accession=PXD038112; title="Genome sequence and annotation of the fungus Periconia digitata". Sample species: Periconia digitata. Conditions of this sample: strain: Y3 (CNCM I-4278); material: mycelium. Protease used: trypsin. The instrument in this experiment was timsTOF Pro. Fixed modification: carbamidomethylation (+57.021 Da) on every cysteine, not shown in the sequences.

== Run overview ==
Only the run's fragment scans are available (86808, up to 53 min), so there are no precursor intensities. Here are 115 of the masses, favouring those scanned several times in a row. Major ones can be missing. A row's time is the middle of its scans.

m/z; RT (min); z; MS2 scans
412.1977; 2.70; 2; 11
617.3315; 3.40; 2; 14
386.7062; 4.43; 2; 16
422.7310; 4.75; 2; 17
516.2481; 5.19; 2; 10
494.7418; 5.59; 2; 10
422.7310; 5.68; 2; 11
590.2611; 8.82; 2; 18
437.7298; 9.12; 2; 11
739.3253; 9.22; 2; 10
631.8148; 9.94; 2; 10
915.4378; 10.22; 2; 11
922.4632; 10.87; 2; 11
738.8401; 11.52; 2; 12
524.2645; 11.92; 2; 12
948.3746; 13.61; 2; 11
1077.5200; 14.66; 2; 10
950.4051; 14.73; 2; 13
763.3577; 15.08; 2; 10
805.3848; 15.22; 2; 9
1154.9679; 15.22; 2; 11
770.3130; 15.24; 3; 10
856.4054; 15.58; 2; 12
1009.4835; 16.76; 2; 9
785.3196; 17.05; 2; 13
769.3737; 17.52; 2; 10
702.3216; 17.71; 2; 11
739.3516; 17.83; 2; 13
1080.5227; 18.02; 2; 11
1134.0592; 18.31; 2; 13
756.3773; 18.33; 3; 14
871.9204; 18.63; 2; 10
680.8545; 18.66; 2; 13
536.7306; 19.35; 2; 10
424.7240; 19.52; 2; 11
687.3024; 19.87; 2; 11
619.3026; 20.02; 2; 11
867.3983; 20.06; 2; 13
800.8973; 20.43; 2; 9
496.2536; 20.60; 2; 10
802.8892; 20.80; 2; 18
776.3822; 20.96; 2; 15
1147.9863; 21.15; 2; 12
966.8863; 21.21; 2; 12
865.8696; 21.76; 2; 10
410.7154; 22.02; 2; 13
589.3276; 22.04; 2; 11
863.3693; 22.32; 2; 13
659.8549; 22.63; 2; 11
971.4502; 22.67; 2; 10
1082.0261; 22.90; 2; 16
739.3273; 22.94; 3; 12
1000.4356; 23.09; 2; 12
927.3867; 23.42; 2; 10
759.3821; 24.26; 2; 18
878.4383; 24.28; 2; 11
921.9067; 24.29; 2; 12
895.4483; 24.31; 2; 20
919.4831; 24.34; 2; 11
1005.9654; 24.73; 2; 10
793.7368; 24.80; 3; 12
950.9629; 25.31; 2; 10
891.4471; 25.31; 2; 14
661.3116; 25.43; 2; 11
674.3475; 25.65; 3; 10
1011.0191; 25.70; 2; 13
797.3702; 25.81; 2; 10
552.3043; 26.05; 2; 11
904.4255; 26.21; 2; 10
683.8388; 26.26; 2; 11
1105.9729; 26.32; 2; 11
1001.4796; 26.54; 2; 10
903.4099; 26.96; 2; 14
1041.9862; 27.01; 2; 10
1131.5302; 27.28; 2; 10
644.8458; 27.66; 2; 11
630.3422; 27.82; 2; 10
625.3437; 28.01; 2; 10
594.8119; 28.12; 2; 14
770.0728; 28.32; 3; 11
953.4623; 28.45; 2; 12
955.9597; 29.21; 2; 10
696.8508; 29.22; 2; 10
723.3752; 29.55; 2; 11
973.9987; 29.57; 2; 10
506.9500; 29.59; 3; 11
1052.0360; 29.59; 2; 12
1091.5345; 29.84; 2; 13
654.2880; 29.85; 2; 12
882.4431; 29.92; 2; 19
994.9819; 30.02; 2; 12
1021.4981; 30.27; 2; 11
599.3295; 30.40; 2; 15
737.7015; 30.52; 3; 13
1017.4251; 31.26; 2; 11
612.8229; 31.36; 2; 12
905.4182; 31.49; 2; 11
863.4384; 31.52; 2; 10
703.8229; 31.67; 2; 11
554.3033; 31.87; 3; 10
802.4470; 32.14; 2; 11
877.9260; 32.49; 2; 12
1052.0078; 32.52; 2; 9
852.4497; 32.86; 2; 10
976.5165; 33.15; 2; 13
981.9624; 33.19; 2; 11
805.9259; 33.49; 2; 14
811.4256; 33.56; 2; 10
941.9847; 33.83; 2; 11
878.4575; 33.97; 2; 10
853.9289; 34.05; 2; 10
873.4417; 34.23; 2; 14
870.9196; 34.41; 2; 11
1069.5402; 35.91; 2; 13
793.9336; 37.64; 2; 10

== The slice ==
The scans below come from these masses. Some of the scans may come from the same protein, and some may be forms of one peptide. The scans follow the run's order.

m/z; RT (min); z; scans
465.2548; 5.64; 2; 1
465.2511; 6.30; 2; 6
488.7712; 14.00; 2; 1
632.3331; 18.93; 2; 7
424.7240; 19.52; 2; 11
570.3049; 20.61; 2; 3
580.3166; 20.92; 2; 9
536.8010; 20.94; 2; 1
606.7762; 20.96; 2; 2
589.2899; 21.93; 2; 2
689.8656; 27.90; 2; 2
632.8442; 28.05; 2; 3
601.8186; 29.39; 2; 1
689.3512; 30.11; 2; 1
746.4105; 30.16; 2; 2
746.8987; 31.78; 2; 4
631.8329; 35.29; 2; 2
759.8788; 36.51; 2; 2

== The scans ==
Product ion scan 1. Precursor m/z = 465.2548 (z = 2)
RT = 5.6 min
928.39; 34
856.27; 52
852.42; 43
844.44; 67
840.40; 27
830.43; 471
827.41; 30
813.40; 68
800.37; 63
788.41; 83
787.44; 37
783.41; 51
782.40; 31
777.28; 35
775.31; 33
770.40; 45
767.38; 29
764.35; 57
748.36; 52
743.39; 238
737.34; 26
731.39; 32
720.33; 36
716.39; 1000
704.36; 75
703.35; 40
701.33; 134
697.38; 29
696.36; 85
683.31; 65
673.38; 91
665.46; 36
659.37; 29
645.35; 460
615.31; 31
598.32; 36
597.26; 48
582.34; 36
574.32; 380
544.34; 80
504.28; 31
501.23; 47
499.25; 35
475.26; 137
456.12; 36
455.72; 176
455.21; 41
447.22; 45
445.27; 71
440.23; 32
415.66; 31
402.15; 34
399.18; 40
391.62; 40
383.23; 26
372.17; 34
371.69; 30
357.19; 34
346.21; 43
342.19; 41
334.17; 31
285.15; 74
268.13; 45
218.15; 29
What it could be:
1) VNAAVEAGAK, probability 0.99
Source protein: Mitochondrial outer membrane protein porin (PDIGIT_LOCUS11759, A0A9W4XNQ1)
Assigned peaks:
| m/z | ion |
|---|---|
| 346.21 | y4 |
| 475.26 | y5 |
| 574.32 | y6 |
| 645.35 | y7 |
| 716.39 | y8 |
| 830.43 | y9 |
| 285.15 | b3 |
| 783.41 | b9 |
| 813.40 | y9-NH3 |
| 268.13 | b3-NH3 |

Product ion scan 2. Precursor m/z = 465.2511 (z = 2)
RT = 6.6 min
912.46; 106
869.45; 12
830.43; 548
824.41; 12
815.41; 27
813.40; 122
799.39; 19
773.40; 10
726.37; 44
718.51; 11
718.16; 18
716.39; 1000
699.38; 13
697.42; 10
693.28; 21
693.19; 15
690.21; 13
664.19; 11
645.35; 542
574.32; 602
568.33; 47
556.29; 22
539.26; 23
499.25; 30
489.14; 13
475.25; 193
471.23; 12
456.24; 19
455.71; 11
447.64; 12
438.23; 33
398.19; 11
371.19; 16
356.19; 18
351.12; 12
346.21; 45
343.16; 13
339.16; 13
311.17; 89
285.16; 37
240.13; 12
The same precursor as scan 1. The peaks in common include that scan's b3, y4, y5, y6, y7, y8 and y9.
What it could be:
1) VNAAVEAGAK, probability 0.99
Source protein: Mitochondrial outer membrane protein porin (PDIGIT_LOCUS11759, A0A9W4XNQ1)
Assigned peaks:
| m/z | ion |
|---|---|
| 346.21 | y4 |
| 475.25 | y5 |
| 574.32 | y6 |
| 645.35 | y7 |
| 716.39 | y8 |
| 830.43 | y9 |
| 285.16 | b3 |
| 356.19 | b4 |
| 813.40 | y9-NH3 |
| 339.16 | b4-NH3 |
| 438.23 | b5-NH3 |
| 456.24 | precursor-H2O^2 |
| 371.19 | internal AAVE |

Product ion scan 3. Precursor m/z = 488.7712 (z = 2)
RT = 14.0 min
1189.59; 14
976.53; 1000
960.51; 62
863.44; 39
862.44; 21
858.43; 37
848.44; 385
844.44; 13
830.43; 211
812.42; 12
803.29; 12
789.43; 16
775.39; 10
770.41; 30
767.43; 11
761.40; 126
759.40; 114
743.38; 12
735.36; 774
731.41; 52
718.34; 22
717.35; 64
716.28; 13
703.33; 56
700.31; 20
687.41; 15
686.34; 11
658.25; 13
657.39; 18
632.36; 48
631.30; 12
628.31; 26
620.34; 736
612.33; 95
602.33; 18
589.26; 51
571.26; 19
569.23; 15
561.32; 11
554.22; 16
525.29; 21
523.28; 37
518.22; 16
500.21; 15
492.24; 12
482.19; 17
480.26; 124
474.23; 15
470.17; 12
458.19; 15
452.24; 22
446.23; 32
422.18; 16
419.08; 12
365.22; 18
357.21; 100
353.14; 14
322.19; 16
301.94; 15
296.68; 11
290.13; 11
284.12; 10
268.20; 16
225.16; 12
What it could be:
1) KIDPASFAK, probability 0.99
Source protein: Mitochondrial outer membrane protein porin (PDIGIT_LOCUS11759, A0A9W4XNQ1)
Assigned peaks:
| m/z | ion |
|---|---|
| 365.22 | y3 |
| 452.24 | y4 |
| 523.28 | y5 |
| 620.34 | y6 |
| 735.36 | y7 |
| 848.44 | y8 |
| 357.21 | b3 |
| 525.29 | b5 |
| 612.33 | b6 |
| 759.40 | b7 |
| 830.43 | b8 |
| 602.33 | y6-H2O |
| 717.35 | y7-H2O |
| 718.34 | y7-NH3 |
| 225.16 | b2-NH3 |
| 812.42 | b8-H2O |
| 480.26 | precursor-NH3^2 |
| 284.12 | internal DPA |
| 474.23 | internal PASFA |

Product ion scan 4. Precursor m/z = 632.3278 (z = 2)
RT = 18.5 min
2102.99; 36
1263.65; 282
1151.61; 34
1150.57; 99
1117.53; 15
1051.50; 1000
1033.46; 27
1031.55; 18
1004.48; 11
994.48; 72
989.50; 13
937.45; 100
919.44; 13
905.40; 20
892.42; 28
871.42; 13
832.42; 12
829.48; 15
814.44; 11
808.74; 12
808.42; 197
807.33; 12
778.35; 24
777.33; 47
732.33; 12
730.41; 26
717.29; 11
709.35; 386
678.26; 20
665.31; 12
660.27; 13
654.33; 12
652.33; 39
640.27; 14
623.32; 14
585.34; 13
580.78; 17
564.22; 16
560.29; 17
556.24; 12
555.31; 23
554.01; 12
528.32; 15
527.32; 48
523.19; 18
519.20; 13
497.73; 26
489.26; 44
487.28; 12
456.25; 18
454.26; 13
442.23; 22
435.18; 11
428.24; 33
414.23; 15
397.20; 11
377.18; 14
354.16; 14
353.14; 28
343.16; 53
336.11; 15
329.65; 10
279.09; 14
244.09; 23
What it could be:
1) LVGGEVGYDVQK, probability 0.99
Source protein: Mitochondrial outer membrane protein porin (PDIGIT_LOCUS11759, A0A9W4XNQ1)
Assigned peaks:
| m/z | ion |
|---|---|
| 489.26 | y4 |
| 652.33 | y5 |
| 709.35 | y6 |
| 808.42 | y7 |
| 937.45 | y8 |
| 994.48 | y9 |
| 1051.50 | y10 |
| 1150.57 | y11 |
| 456.25 | b5 |
| 555.31 | b6 |
| 989.50 | b10 |
| 1117.53 | b11 |
| 919.44 | y8-H2O |
| 527.32 | a6 |
| 623.32 | precursor-H2O^2 |
| 1263.65 | precursor |
| 244.09 | internal GGE |
| 279.09 | internal YD |
| 336.11 | internal GYD |
| 343.16 | internal DVQ |
| 435.18 | internal VGYD |

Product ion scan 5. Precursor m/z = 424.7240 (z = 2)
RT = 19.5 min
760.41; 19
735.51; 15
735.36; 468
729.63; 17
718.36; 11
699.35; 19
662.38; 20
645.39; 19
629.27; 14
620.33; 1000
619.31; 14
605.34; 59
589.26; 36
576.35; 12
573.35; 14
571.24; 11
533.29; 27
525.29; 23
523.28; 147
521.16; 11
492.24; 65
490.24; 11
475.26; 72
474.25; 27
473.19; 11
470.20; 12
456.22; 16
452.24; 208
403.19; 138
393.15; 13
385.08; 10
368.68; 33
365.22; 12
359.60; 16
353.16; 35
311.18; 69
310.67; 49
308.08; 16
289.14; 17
Against scan 3, the neutral mass is about 128.09 Da lighter. The peaks in common include scan 3's y3, y4, y5, y6 and y7.
What it could be:
1) IDPASFAK, probability 0.99
Source protein: Mitochondrial outer membrane protein porin (PDIGIT_LOCUS11759, A0A9W4XNQ1)
Assigned peaks:
| m/z | ion |
|---|---|
| 365.22 | y3 |
| 452.24 | y4 |
| 523.28 | y5 |
| 620.33 | y6 |
| 310.67 | y6^2 |
| 735.36 | y7 |

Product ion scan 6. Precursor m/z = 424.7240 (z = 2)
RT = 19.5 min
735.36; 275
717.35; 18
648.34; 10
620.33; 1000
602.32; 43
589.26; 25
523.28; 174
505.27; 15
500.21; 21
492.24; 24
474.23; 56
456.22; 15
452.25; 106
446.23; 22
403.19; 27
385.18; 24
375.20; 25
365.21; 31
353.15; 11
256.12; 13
The same precursor as scan 5 and at about the same time. Recurring here: that scan's y3, y4, y5, y6 and y7.
What it could be:
1) IDPASFAK, probability 0.99
Source protein: Mitochondrial outer membrane protein porin (PDIGIT_LOCUS11759, A0A9W4XNQ1)
Assigned peaks:
| m/z | ion |
|---|---|
| 365.21 | y3 |
| 452.25 | y4 |
| 523.28 | y5 |
| 620.33 | y6 |
| 735.36 | y7 |
| 505.27 | y5-H2O |
| 602.32 | y6-H2O |
| 717.35 | y7-H2O |
| 403.19 | internal PASF |
| 474.23 | internal PASFA |

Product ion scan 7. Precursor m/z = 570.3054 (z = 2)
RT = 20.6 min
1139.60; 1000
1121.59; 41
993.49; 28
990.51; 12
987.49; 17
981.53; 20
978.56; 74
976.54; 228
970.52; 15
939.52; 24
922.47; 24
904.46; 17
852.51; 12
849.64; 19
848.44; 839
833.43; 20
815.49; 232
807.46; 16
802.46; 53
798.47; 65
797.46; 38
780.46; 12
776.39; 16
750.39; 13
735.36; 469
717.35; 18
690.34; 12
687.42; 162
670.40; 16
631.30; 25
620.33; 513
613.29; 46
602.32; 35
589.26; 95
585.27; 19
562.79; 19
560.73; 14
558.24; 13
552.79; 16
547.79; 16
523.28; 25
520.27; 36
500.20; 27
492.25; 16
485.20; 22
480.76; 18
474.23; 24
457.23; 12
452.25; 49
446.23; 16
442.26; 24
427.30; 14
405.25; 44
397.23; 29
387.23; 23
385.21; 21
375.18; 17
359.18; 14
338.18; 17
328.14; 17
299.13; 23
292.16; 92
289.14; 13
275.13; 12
Compared with scan 3, the neutral mass is about 163.07 Da heavier. Shared peaks include that scan's y4, y5, y6, y7 and y8. Shifted by that mass: scan 3's b3 to 520.27 (b4 here), b7 to 922.47 (b8 here), b8 to 993.49 (b9 here).
What it could be:
1) YKIDPASFAK, probability 0.99
Source protein: Mitochondrial outer membrane protein porin (PDIGIT_LOCUS11759, A0A9W4XNQ1)
Assigned peaks:
| m/z | ion |
|---|---|
| 452.25 | y4 |
| 523.28 | y5 |
| 620.33 | y6 |
| 735.36 | y7 |
| 848.44 | y8 |
| 976.54 | y9 |
| 292.16 | b2 |
| 405.25 | b3 |
| 520.27 | b4 |
| 922.47 | b8 |
| 993.49 | b9 |
| 602.32 | y6-H2O |
| 717.35 | y7-H2O |
| 359.18 | y7-H2O^2 |
| 275.13 | b2-NH3 |
| 387.23 | b3-H2O |
| 904.46 | b8-H2O |
| 1139.60 | precursor |

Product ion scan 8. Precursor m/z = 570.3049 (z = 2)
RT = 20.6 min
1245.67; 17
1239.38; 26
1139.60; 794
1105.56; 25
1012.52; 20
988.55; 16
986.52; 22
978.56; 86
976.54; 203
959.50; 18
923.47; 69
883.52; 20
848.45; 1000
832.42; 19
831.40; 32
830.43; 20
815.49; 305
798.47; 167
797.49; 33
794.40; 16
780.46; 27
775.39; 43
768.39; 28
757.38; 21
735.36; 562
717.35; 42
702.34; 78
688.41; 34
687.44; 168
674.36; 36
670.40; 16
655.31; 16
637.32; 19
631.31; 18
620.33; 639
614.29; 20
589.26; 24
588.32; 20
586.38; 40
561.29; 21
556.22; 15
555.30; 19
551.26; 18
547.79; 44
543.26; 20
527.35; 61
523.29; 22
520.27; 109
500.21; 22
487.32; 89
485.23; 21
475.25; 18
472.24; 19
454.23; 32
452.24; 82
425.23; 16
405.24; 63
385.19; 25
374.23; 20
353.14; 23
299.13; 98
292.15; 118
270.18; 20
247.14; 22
The same precursor as scan 7 and at about the same time. Shared peaks include that scan's b3, b4, y4, y5, y6, y7, y8 and y9.
What it could be:
1) YKIDPASFAK, probability 0.99
Source protein: Mitochondrial outer membrane protein porin (PDIGIT_LOCUS11759, A0A9W4XNQ1)
Assigned peaks:
| m/z | ion |
|---|---|
| 452.24 | y4 |
| 523.29 | y5 |
| 620.33 | y6 |
| 735.36 | y7 |
| 848.45 | y8 |
| 976.54 | y9 |
| 405.24 | b3 |
| 520.27 | b4 |
| 775.39 | b7 |
| 717.35 | y7-H2O |
| 830.43 | y8-H2O |
| 959.50 | y9-NH3 |
| 757.38 | b7-H2O |
| 561.29 | precursor-H2O^2 |
| 1139.60 | precursor |

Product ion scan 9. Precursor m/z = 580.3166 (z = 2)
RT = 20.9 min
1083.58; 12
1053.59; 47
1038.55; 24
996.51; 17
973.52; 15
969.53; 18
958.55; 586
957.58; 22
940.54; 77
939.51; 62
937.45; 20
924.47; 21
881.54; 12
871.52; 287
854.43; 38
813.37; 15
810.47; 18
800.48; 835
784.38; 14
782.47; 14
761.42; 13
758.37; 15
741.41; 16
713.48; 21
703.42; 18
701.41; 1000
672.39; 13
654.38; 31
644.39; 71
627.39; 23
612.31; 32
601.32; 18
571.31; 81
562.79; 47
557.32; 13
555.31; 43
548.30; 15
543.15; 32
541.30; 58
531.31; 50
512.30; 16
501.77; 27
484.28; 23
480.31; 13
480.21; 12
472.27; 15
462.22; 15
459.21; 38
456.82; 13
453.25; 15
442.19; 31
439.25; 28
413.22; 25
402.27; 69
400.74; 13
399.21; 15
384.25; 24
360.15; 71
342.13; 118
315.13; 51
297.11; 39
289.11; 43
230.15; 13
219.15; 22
What it could be:
1) SNSAVGLELAAK, probability 0.99
Source protein: Mitochondrial outer membrane protein porin (PDIGIT_LOCUS11759, A0A9W4XNQ1)
Assigned peaks:
| m/z | ion |
|---|---|
| 402.27 | y4 |
| 531.31 | y5 |
| 644.39 | y6 |
| 701.41 | y7 |
| 800.48 | y8 |
| 400.74 | y8^2 |
| 871.52 | y9 |
| 958.55 | y10 |
| 289.11 | b3 |
| 360.15 | b4 |
| 459.21 | b5 |
| 758.37 | b8 |
| 782.47 | y8-H2O |
| 940.54 | y10-H2O |
| 342.13 | b4-H2O |
| 442.19 | b5-NH3 |
| 612.31 | b7-NH3 |
| 854.43 | b9-NH3 |
| 924.47 | b10-H2O |
| 996.51 | b11-NH3 |
| 571.31 | precursor-H2O^2 |

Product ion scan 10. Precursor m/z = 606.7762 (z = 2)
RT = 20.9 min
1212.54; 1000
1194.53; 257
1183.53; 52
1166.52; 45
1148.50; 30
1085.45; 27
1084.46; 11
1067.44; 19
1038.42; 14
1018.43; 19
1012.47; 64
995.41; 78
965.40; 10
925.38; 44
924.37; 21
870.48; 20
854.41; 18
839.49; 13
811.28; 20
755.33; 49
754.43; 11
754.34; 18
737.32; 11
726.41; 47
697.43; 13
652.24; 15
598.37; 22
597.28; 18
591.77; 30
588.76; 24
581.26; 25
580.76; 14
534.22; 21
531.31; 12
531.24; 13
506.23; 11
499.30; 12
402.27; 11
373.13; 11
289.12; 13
What it could be:
1) SNSAVGLELAAK + an iron(III) ion in place of three protons (+52.911 Da) (site open), probability 0.40
2) anything else, probability 0.60
Source protein: Mitochondrial outer membrane protein porin (PDIGIT_LOCUS11759, A0A9W4XNQ1), if the peptide is right
Assigned peaks:
| m/z | ion |
|---|---|
| 402.27 | y4 |
| 754.34 | y7 |
| 506.23 | y10^2 |
| 289.12 | b3 |
| 811.28 | b8 |
| 924.37 | b9 |
| 995.41 | b10 |
| 1212.54 | precursor |

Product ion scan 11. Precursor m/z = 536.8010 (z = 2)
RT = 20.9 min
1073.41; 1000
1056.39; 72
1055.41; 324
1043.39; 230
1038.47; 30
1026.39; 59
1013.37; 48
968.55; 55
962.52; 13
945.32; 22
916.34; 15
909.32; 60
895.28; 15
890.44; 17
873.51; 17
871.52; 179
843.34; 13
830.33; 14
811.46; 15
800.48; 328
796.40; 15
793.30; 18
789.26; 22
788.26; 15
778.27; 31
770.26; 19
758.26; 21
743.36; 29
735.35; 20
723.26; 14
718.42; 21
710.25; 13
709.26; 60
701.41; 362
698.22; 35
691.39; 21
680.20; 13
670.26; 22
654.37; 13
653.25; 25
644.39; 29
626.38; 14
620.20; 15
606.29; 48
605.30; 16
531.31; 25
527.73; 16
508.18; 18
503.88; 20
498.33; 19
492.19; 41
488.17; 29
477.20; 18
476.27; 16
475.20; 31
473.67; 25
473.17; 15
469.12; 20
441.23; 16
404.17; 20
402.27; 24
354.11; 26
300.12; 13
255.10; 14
Relative to scan 9, this peptide measures about 87.03 Da lighter. The peaks in common include that scan's y4, y5, y6, y7, y8 and y9.
What it could be:
1) NSAVGLELAAK, probability 0.99
Source protein: Mitochondrial outer membrane protein porin (PDIGIT_LOCUS11759, A0A9W4XNQ1)
Assigned peaks:
| m/z | ion |
|---|---|
| 402.27 | y4 |
| 531.31 | y5 |
| 644.39 | y6 |
| 701.41 | y7 |
| 800.48 | y8 |
| 871.52 | y9 |
| 626.38 | y6-H2O |
| 255.10 | b3-H2O |

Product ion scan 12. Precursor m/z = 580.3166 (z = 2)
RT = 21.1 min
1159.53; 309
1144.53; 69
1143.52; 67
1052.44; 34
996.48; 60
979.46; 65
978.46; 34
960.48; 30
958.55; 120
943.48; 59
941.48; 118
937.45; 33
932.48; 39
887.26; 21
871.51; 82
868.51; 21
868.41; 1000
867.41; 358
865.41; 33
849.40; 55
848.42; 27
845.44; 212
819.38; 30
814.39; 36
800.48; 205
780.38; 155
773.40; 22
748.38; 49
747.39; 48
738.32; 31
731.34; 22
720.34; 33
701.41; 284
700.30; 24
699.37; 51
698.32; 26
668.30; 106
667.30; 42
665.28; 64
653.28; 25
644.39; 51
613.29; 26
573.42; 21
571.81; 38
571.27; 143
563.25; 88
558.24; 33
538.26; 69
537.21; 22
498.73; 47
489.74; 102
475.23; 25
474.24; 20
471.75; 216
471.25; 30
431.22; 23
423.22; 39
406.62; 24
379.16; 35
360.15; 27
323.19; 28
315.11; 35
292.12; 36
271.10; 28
The same precursor as scan 9 and at about the same time. Shared peaks include scan 9's b4, y6, y7, y8, y9 and y10.
What it could be:
1) SNSAVGLELAAK, probability 0.90
Source protein: Mitochondrial outer membrane protein porin (PDIGIT_LOCUS11759, A0A9W4XNQ1)
Assigned peaks:
| m/z | ion |
|---|---|
| 644.39 | y6 |
| 701.41 | y7 |
| 800.48 | y8 |
| 871.51 | y9 |
| 958.55 | y10 |
| 360.15 | b4 |
| 271.10 | b3-H2O |
| 996.48 | b11-NH3 |
| 571.81 | precursor-NH3^2 |
Apparently also in the isolation window: YQSLESEFR, 2+, precursor 579.77. Ions: b2 292.12, b3 379.16, y4 538.26, y6 780.38, y7 867.41

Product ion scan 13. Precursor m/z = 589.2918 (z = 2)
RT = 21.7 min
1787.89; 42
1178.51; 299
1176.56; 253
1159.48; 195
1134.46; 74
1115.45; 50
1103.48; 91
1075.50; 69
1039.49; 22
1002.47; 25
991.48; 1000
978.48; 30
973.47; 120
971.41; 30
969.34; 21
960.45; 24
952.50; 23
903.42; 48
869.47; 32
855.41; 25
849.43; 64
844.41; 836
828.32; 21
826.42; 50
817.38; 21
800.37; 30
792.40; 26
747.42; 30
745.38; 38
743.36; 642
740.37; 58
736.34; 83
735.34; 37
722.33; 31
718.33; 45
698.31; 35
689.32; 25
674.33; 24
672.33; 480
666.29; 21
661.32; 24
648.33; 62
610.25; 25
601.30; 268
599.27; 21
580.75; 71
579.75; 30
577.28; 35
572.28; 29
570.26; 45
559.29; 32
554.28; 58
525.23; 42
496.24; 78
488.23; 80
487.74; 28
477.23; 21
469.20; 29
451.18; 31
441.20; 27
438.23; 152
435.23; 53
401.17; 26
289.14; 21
What it could be:
1) SVFTAAYYQK, probability 0.99
Source protein: Mitochondrial outer membrane protein porin (PDIGIT_LOCUS11759, A0A9W4XNQ1)
Assigned peaks:
| m/z | ion |
|---|---|
| 438.23 | y3 |
| 601.30 | y4 |
| 672.33 | y5 |
| 743.36 | y6 |
| 844.41 | y7 |
| 991.48 | y8 |
| 740.37 | b7 |
| 903.42 | b8 |
| 826.42 | y7-H2O |
| 973.47 | y8-H2O |
| 487.74 | y8-NH3^2 |
| 559.29 | b6-H2O |
| 469.20 | internal AAYY |

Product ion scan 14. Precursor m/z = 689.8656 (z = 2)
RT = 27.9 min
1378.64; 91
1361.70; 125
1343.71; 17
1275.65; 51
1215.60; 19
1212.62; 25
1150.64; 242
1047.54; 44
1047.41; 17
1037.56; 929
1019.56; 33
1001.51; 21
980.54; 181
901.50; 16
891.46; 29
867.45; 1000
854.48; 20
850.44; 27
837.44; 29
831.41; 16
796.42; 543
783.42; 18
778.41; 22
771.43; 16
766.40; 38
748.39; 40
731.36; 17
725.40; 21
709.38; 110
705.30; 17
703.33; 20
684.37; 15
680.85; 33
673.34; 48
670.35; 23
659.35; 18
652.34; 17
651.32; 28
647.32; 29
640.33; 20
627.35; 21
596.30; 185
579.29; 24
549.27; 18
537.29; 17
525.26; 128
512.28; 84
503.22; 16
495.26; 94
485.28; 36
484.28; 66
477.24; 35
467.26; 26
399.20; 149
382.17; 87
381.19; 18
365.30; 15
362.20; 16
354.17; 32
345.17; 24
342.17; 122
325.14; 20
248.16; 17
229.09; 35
What it could be:
1) NNLGIASLAYNTK, probability 0.99
Source protein: Mitochondrial outer membrane protein porin (PDIGIT_LOCUS11759, A0A9W4XNQ1)
Assigned peaks:
| m/z | ion |
|---|---|
| 248.16 | y2 |
| 362.20 | y3 |
| 525.26 | y4 |
| 596.30 | y5 |
| 709.38 | y6 |
| 796.42 | y7 |
| 867.45 | y8 |
| 980.54 | y9 |
| 1037.56 | y10 |
| 1150.64 | y11 |
| 229.09 | b2 |
| 342.17 | b3 |
| 399.20 | b4 |
| 512.28 | b5 |
| 670.35 | b7 |
| 783.42 | b8 |
| 854.48 | b9 |
| 345.17 | y3-NH3 |
| 579.29 | y5-NH3 |
| 778.41 | y7-H2O |
| 850.44 | y8-NH3 |
| 1019.56 | y10-H2O |
| 381.19 | b4-H2O |
| 382.17 | b4-NH3 |
| 495.26 | b5-NH3 |
| 652.34 | b7-H2O |
| 766.40 | b8-NH3 |
| 837.44 | b9-NH3 |
| 1215.60 | b12-NH3 |
| 484.28 | a5 |
| 680.85 | precursor-H2O^2 |

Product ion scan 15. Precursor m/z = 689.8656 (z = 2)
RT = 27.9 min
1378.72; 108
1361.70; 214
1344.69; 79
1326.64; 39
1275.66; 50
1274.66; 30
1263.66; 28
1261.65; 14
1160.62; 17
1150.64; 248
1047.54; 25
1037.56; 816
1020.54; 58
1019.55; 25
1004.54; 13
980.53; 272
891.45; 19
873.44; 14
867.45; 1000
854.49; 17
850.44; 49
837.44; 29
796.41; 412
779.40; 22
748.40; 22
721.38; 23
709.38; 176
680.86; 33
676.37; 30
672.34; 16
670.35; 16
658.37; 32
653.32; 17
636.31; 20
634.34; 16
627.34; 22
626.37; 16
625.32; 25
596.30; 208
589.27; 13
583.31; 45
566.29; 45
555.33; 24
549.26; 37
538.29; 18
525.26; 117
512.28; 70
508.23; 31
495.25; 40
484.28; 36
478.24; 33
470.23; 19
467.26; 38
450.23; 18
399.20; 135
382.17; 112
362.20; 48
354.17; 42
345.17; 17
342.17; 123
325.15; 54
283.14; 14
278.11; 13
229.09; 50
The same precursor as scan 14 and at about the same time. Recurring here: scan 14's y4, y5, y6, y7, y8, y9, y10 and y11.
What it could be:
1) NNLGIASLAYNTK, probability 0.99
Source protein: Mitochondrial outer membrane protein porin (PDIGIT_LOCUS11759, A0A9W4XNQ1)
Assigned peaks:
| m/z | ion |
|---|---|
| 362.20 | y3 |
| 525.26 | y4 |
| 596.30 | y5 |
| 709.38 | y6 |
| 796.41 | y7 |
| 867.45 | y8 |
| 980.53 | y9 |
| 1037.56 | y10 |
| 1150.64 | y11 |
| 229.09 | b2 |
| 342.17 | b3 |
| 399.20 | b4 |
| 512.28 | b5 |
| 583.31 | b6 |
| 670.35 | b7 |
| 345.17 | y3-NH3 |
| 508.23 | y4-NH3 |
| 779.40 | y7-NH3 |
| 1019.55 | y10-H2O |
| 325.15 | b3-NH3 |
| 382.17 | b4-NH3 |
| 495.25 | b5-NH3 |
| 566.29 | b6-NH3 |
| 653.32 | b7-NH3 |
| 837.44 | b9-NH3 |
| 484.28 | a5 |
| 680.86 | precursor-H2O^2 |
| 1378.72 | precursor |
| 278.11 | internal YN |

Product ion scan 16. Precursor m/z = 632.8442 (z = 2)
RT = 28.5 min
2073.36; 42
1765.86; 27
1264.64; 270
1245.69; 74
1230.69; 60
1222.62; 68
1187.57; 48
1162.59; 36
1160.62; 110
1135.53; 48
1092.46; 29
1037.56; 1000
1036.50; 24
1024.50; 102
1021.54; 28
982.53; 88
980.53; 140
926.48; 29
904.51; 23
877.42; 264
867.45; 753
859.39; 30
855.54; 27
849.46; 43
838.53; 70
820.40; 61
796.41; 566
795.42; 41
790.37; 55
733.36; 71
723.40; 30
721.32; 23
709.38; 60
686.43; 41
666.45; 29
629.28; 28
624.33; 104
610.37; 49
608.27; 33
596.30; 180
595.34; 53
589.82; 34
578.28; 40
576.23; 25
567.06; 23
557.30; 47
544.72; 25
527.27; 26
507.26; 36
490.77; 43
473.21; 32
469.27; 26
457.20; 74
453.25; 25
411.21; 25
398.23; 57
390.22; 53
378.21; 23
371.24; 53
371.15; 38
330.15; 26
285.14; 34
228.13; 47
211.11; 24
Against scan 14, the neutral mass is about 114.04 Da lighter. The peaks in common include that scan's y5, y6, y7, y8, y9 and y10. Shifted by that mass: scan 14's b3 to 228.13 (b2 here), b5 to 398.23 (b4 here).
What it could be:
1) NLGIASLAYNTK, probability 0.99
Source protein: Mitochondrial outer membrane protein porin (PDIGIT_LOCUS11759, A0A9W4XNQ1)
Assigned peaks:
| m/z | ion |
|---|---|
| 596.30 | y5 |
| 709.38 | y6 |
| 796.41 | y7 |
| 867.45 | y8 |
| 980.53 | y9 |
| 490.77 | y9^2 |
| 1037.56 | y10 |
| 228.13 | b2 |
| 398.23 | b4 |
| 469.27 | b5 |
| 723.40 | b8-NH3 |
| 624.33 | precursor-NH3^2 |

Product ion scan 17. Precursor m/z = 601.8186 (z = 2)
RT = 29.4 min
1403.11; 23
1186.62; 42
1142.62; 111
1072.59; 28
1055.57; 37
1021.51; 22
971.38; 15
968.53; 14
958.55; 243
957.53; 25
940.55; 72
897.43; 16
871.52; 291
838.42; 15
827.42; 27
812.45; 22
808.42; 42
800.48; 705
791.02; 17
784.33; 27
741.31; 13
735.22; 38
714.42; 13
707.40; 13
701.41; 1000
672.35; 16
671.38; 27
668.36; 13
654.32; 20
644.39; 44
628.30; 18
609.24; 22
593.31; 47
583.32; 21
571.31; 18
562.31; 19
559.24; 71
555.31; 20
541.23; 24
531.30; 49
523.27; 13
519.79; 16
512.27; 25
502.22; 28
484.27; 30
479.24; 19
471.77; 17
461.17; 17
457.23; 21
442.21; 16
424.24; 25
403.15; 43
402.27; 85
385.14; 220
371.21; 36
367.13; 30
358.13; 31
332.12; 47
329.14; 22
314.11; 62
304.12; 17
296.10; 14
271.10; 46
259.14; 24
Compared with scan 9, the neutral mass is about 43.00 Da heavier. Recurring here: that scan's y4, y5, y6, y7, y8, y9 and y10. Moved by the same mass: scan 9's b3 to 332.12, b4 to 403.15, b5 to 502.22.
What it could be:
1) (+43.01)-SNSAVGLELAAK, probability 0.85
2) anything else, probability 0.15
Source protein: Mitochondrial outer membrane protein porin (PDIGIT_LOCUS11759, A0A9W4XNQ1)
Assigned peaks:
| m/z | ion |
|---|---|
| 402.27 | y4 |
| 531.30 | y5 |
| 644.39 | y6 |
| 701.41 | y7 |
| 800.48 | y8 |
| 871.52 | y9 |
| 958.55 | y10 |
| 1072.59 | y11 |
| 332.12 | b3 |
| 403.15 | b4 |
| 502.22 | b5 |
| 559.24 | b6 |
| 940.55 | y10-H2O |
| 1055.57 | y11-NH3 |
| 314.11 | b3-H2O |
| 385.14 | b4-H2O |
| 541.23 | b6-H2O |
| 654.32 | b7-H2O |
| 784.33 | b8-NH3 |
| 897.43 | b9-NH3 |
| 304.12 | a3 |
| 593.31 | precursor-NH3^2 |

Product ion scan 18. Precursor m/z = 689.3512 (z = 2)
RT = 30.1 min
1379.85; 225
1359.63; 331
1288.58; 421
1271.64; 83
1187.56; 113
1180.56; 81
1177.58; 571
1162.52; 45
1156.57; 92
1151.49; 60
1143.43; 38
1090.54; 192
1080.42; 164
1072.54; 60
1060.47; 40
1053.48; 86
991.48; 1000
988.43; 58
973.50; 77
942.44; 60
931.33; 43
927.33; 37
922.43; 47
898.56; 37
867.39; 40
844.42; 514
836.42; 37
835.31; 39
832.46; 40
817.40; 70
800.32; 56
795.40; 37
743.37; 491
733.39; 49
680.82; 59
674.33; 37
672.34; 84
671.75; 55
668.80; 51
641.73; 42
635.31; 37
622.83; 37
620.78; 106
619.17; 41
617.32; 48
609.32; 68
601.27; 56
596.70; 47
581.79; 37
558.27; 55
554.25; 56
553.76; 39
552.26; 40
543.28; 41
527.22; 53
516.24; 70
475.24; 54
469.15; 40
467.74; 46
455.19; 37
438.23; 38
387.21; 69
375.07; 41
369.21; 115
Against scan 13, the neutral mass is about 200.12 Da heavier. Recurring here: scan 13's y3, y5, y6, y7 and y8.
What it could be:
1) SLSVFTAAYYQK, probability 0.99
Source protein: Mitochondrial outer membrane protein porin (PDIGIT_LOCUS11759, A0A9W4XNQ1)
Assigned peaks:
| m/z | ion |
|---|---|
| 438.23 | y3 |
| 672.34 | y5 |
| 743.37 | y6 |
| 844.42 | y7 |
| 991.48 | y8 |
| 1090.54 | y9 |
| 1177.58 | y10 |
| 387.21 | b4 |
| 1072.54 | y9-H2O |
| 369.21 | b4-H2O |
| 617.32 | b6-H2O |
| 455.19 | internal YYQ |

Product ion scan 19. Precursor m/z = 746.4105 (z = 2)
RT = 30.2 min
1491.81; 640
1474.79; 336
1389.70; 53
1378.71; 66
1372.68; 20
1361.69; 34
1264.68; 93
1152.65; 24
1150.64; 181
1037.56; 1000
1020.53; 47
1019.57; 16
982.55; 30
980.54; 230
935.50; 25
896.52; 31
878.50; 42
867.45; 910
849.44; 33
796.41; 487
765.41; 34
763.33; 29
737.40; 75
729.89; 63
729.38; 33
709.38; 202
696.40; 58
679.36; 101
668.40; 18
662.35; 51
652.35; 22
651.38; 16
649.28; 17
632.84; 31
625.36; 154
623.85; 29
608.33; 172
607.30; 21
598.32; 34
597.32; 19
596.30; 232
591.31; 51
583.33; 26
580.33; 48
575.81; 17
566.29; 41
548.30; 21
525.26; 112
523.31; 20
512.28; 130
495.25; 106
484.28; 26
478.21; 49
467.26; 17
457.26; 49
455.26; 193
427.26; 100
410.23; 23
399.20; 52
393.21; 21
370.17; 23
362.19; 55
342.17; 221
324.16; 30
Relative to scan 14, this peptide measures about 113.09 Da heavier. Recurring here: scan 14's y4, y5, y6, y7, y8, y9, y10 and y11. Shifted by that mass: scan 14's b2 to 342.17 (b3 here), b3 to 455.26 (b4 here), b4 to 512.28 (b5 here), b5 to 625.36 (b6 here), b8 to 896.52 (b9 here).
What it could be:
1) INNLGIASLAYNTK, probability 0.99
Source protein: Mitochondrial outer membrane protein porin (PDIGIT_LOCUS11759, A0A9W4XNQ1)
Assigned peaks:
| m/z | ion |
|---|---|
| 525.26 | y4 |
| 596.30 | y5 |
| 709.38 | y6 |
| 796.41 | y7 |
| 867.45 | y8 |
| 980.54 | y9 |
| 1037.56 | y10 |
| 1150.64 | y11 |
| 1264.68 | y12 |
| 632.84 | y12^2 |
| 1378.71 | y13 |
| 342.17 | b3 |
| 455.26 | b4 |
| 512.28 | b5 |
| 625.36 | b6 |
| 696.40 | b7 |
| 896.52 | b9 |
| 849.44 | y8-H2O |
| 1020.53 | y10-NH3 |
| 1361.69 | y13-NH3 |
| 324.16 | b3-H2O |
| 495.25 | b5-NH3 |
| 608.33 | b6-NH3 |
| 679.36 | b7-NH3 |
| 765.41 | b8-H2O |
| 878.50 | b9-H2O |
| 484.28 | a5 |
| 668.40 | a7 |
| 737.40 | precursor-H2O^2 |
| 1491.81 | precursor |
| 399.20 | internal NNLG |

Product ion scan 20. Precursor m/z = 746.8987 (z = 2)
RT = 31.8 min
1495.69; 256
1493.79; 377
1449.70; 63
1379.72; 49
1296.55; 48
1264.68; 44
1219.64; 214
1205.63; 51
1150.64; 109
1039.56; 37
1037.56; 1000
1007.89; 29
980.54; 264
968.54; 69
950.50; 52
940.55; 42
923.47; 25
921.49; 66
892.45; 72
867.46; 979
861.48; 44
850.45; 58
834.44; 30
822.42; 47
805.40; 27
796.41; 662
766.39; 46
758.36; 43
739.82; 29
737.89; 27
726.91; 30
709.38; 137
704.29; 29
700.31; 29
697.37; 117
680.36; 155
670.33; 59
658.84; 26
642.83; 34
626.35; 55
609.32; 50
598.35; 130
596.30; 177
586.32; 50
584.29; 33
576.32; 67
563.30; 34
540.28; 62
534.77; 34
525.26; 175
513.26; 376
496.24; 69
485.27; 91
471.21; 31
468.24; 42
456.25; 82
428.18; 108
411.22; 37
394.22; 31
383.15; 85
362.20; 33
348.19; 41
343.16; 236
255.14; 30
Relative to scan 19, this peptide measures about 0.98 Da heavier. The peaks in common include that scan's y5, y6, y7, y8, y9, y10, y11 and y12. Moved by the same mass: that scan's b3 to 343.16, b5 to 513.26, b6 to 626.35, b7 to 697.37.
What it could be:
1) IN(+0.98)NLGIASLAYNTK, probability 0.90
2) INN(+0.98)LGIASLAYNTK, probability 0.05
Source protein: Mitochondrial outer membrane protein porin (PDIGIT_LOCUS11759, A0A9W4XNQ1)
Assigned peaks (top candidate):
| m/z | ion |
|---|---|
| 362.20 | y3 |
| 525.26 | y4 |
| 596.30 | y5 |
| 709.38 | y6 |
| 796.41 | y7 |
| 867.46 | y8 |
| 980.54 | y9 |
| 1037.56 | y10 |
| 1150.64 | y11 |
| 1264.68 | y12 |
| 1379.72 | y13 |
| 343.16 | b3 |
| 513.26 | b5 |
| 626.35 | b6 |
| 697.37 | b7 |
| 968.54 | b10 |
| 496.24 | b5-NH3 |
| 609.32 | b6-NH3 |
| 680.36 | b7-NH3 |
| 766.39 | b8-H2O |
| 485.27 | a5 |
| 598.35 | a6 |
| 737.89 | precursor-H2O^2 |
| 348.19 | internal LAY |

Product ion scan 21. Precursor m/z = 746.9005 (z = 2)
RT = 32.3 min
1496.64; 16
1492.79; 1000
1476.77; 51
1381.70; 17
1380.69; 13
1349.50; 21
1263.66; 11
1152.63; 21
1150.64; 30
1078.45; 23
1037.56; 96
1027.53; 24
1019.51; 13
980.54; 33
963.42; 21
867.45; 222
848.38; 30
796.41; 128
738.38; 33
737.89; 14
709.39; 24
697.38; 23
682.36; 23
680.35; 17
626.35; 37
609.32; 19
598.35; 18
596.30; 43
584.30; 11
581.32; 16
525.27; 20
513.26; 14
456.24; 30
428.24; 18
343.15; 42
Same precursor as scan 20 and at about the same time. A modification may sit on another residue here, which would move the fragments between the two sites. The peaks in common include that scan's y4, y5, y6, y7, y8, y9, y10 and y11.
What it could be:
1) INN(+0.98)LGIASLAYNTK, probability 0.55
2) IN(+0.98)NLGIASLAYNTK, probability 0.45
Source protein: Mitochondrial outer membrane protein porin (PDIGIT_LOCUS11759, A0A9W4XNQ1)
Assigned peaks (top candidate):
| m/z | ion |
|---|---|
| 525.27 | y4 |
| 596.30 | y5 |
| 709.39 | y6 |
| 796.41 | y7 |
| 867.45 | y8 |
| 980.54 | y9 |
| 1037.56 | y10 |
| 1150.64 | y11 |
| 343.15 | b3 |
| 456.24 | b4 |
| 513.26 | b5 |
| 626.35 | b6 |
| 697.38 | b7 |
| 609.32 | b6-NH3 |
| 680.35 | b7-NH3 |
| 598.35 | a6 |
| 737.89 | precursor-H2O^2 |
| 738.38 | precursor-NH3^2 |
| 1492.79 | precursor |

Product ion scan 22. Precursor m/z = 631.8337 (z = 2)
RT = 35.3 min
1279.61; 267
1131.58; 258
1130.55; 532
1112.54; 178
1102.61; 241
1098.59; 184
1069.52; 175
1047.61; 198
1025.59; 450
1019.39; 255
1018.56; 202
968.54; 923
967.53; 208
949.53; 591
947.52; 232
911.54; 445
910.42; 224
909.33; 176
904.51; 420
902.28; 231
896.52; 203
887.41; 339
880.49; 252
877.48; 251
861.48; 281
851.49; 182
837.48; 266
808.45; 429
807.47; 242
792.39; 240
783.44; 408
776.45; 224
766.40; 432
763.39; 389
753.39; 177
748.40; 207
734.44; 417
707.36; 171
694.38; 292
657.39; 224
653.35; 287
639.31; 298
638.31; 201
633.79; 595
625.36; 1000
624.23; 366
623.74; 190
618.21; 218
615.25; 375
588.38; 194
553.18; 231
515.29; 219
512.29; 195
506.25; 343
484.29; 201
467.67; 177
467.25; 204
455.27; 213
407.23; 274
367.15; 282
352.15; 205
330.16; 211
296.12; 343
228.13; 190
Against scan 19, the neutral mass is about 229.15 Da lighter. Shared peaks include scan 19's b4, b5, b6 and b9. Moved by the same mass: that scan's y8 to 638.31 (y6 here).
What it could be:
1) INNLGIASLAYN, probability 0.99
Source protein: Mitochondrial outer membrane protein porin (PDIGIT_LOCUS11759, A0A9W4XNQ1)
Assigned peaks:
| m/z | ion |
|---|---|
| 296.12 | y2 |
| 367.15 | y3 |
| 638.31 | y6 |
| 455.27 | b4 |
| 512.29 | b5 |
| 625.36 | b6 |
| 783.44 | b8 |
| 896.52 | b9 |
| 1131.58 | y11-H2O |
| 766.40 | b8-NH3 |

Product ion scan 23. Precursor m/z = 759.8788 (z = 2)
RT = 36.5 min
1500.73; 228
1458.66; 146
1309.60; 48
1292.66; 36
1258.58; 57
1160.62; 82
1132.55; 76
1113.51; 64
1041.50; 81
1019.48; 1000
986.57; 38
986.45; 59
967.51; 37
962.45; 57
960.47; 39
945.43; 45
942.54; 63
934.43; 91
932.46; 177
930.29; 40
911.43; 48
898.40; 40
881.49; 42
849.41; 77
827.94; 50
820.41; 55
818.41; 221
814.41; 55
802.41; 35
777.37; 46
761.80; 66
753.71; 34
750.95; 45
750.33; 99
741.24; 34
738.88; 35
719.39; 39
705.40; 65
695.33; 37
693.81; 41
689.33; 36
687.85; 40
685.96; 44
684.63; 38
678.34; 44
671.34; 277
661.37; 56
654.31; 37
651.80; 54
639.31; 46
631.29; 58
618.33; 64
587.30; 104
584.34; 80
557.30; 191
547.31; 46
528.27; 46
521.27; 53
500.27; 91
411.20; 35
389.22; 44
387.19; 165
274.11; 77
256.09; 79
What it could be:
1) (+43.01)-TELLSNFNPAAGNK, probability 0.85
2) anything else, probability 0.15
Source protein: Mitochondrial outer membrane protein porin (PDIGIT_LOCUS11759, A0A9W4XNQ1)
Assigned peaks:
| m/z | ion |
|---|---|
| 389.22 | y4 |
| 557.30 | y6 |
| 671.34 | y7 |
| 818.41 | y8 |
| 932.46 | y9 |
| 1019.48 | y10 |
| 1132.55 | y11 |
| 687.85 | y13^2 |
| 274.11 | b2 |
| 387.19 | b3 |
| 500.27 | b4 |
| 587.30 | b5 |
| 962.45 | b8 |
| 1258.58 | b12 |
| 654.31 | y7-NH3 |
| 256.09 | b2-H2O |
| 945.43 | b8-NH3 |
| 1041.50 | b9-H2O |
| 1113.51 | b10-NH3 |

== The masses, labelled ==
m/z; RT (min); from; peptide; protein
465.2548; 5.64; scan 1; VNAAVEAGAK; Mitochondrial outer membrane protein porin (A0A9W4XNQ1)
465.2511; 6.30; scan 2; VNAAVEAGAK; Mitochondrial outer membrane protein porin (A0A9W4XNQ1)
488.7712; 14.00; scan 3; KIDPASFAK; Mitochondrial outer membrane protein porin (A0A9W4XNQ1)
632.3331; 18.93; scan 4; LVGGEVGYDVQK; Mitochondrial outer membrane protein porin (A0A9W4XNQ1)
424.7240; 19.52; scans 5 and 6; IDPASFAK; Mitochondrial outer membrane protein porin (A0A9W4XNQ1)
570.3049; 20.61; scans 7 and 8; YKIDPASFAK; Mitochondrial outer membrane protein porin (A0A9W4XNQ1)
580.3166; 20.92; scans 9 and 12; SNSAVGLELAAK; Mitochondrial outer membrane protein porin (A0A9W4XNQ1)
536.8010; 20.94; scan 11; NSAVGLELAAK; Mitochondrial outer membrane protein porin (A0A9W4XNQ1)
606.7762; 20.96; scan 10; SNSAVGLELAAK with an iron(III) ion in place of three protons (+52.911 Da) (unlocalised) (only a guess); Mitochondrial outer membrane protein porin (A0A9W4XNQ1), if the peptide is right
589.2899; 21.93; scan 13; SVFTAAYYQK; Mitochondrial outer membrane protein porin (A0A9W4XNQ1)
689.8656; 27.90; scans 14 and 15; NNLGIASLAYNTK; Mitochondrial outer membrane protein porin (A0A9W4XNQ1)
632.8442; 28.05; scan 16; NLGIASLAYNTK; Mitochondrial outer membrane protein porin (A0A9W4XNQ1)
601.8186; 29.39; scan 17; (+43.01)-SNSAVGLELAAK; Mitochondrial outer membrane protein porin (A0A9W4XNQ1)
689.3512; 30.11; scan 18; SLSVFTAAYYQK; Mitochondrial outer membrane protein porin (A0A9W4XNQ1)
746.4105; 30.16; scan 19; INNLGIASLAYNTK; Mitochondrial outer membrane protein porin (A0A9W4XNQ1)
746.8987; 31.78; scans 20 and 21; IN(+0.98)NLGIASLAYNTK (site uncertain); Mitochondrial outer membrane protein porin (A0A9W4XNQ1)
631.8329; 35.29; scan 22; INNLGIASLAYN; Mitochondrial outer membrane protein porin (A0A9W4XNQ1)
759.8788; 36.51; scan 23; (+43.01)-TELLSNFNPAAGNK; Mitochondrial outer membrane protein porin (A0A9W4XNQ1)

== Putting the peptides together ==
- Scans 1, 2, 3, 4, 5, 6, 7, 8, 9, 11, 12, 13, 14, 15, 16, 17, 18, 19, 20, 21, 22 and 23: 14 peptides of Mitochondrial outer membrane protein porin (PDIGIT_LOCUS11759, A0A9W4XNQ1). These scans cover residues 110-123, 164-175, 201-222, 229-250 and 253-266 of its 299 residues. Scan 10 may belong here too.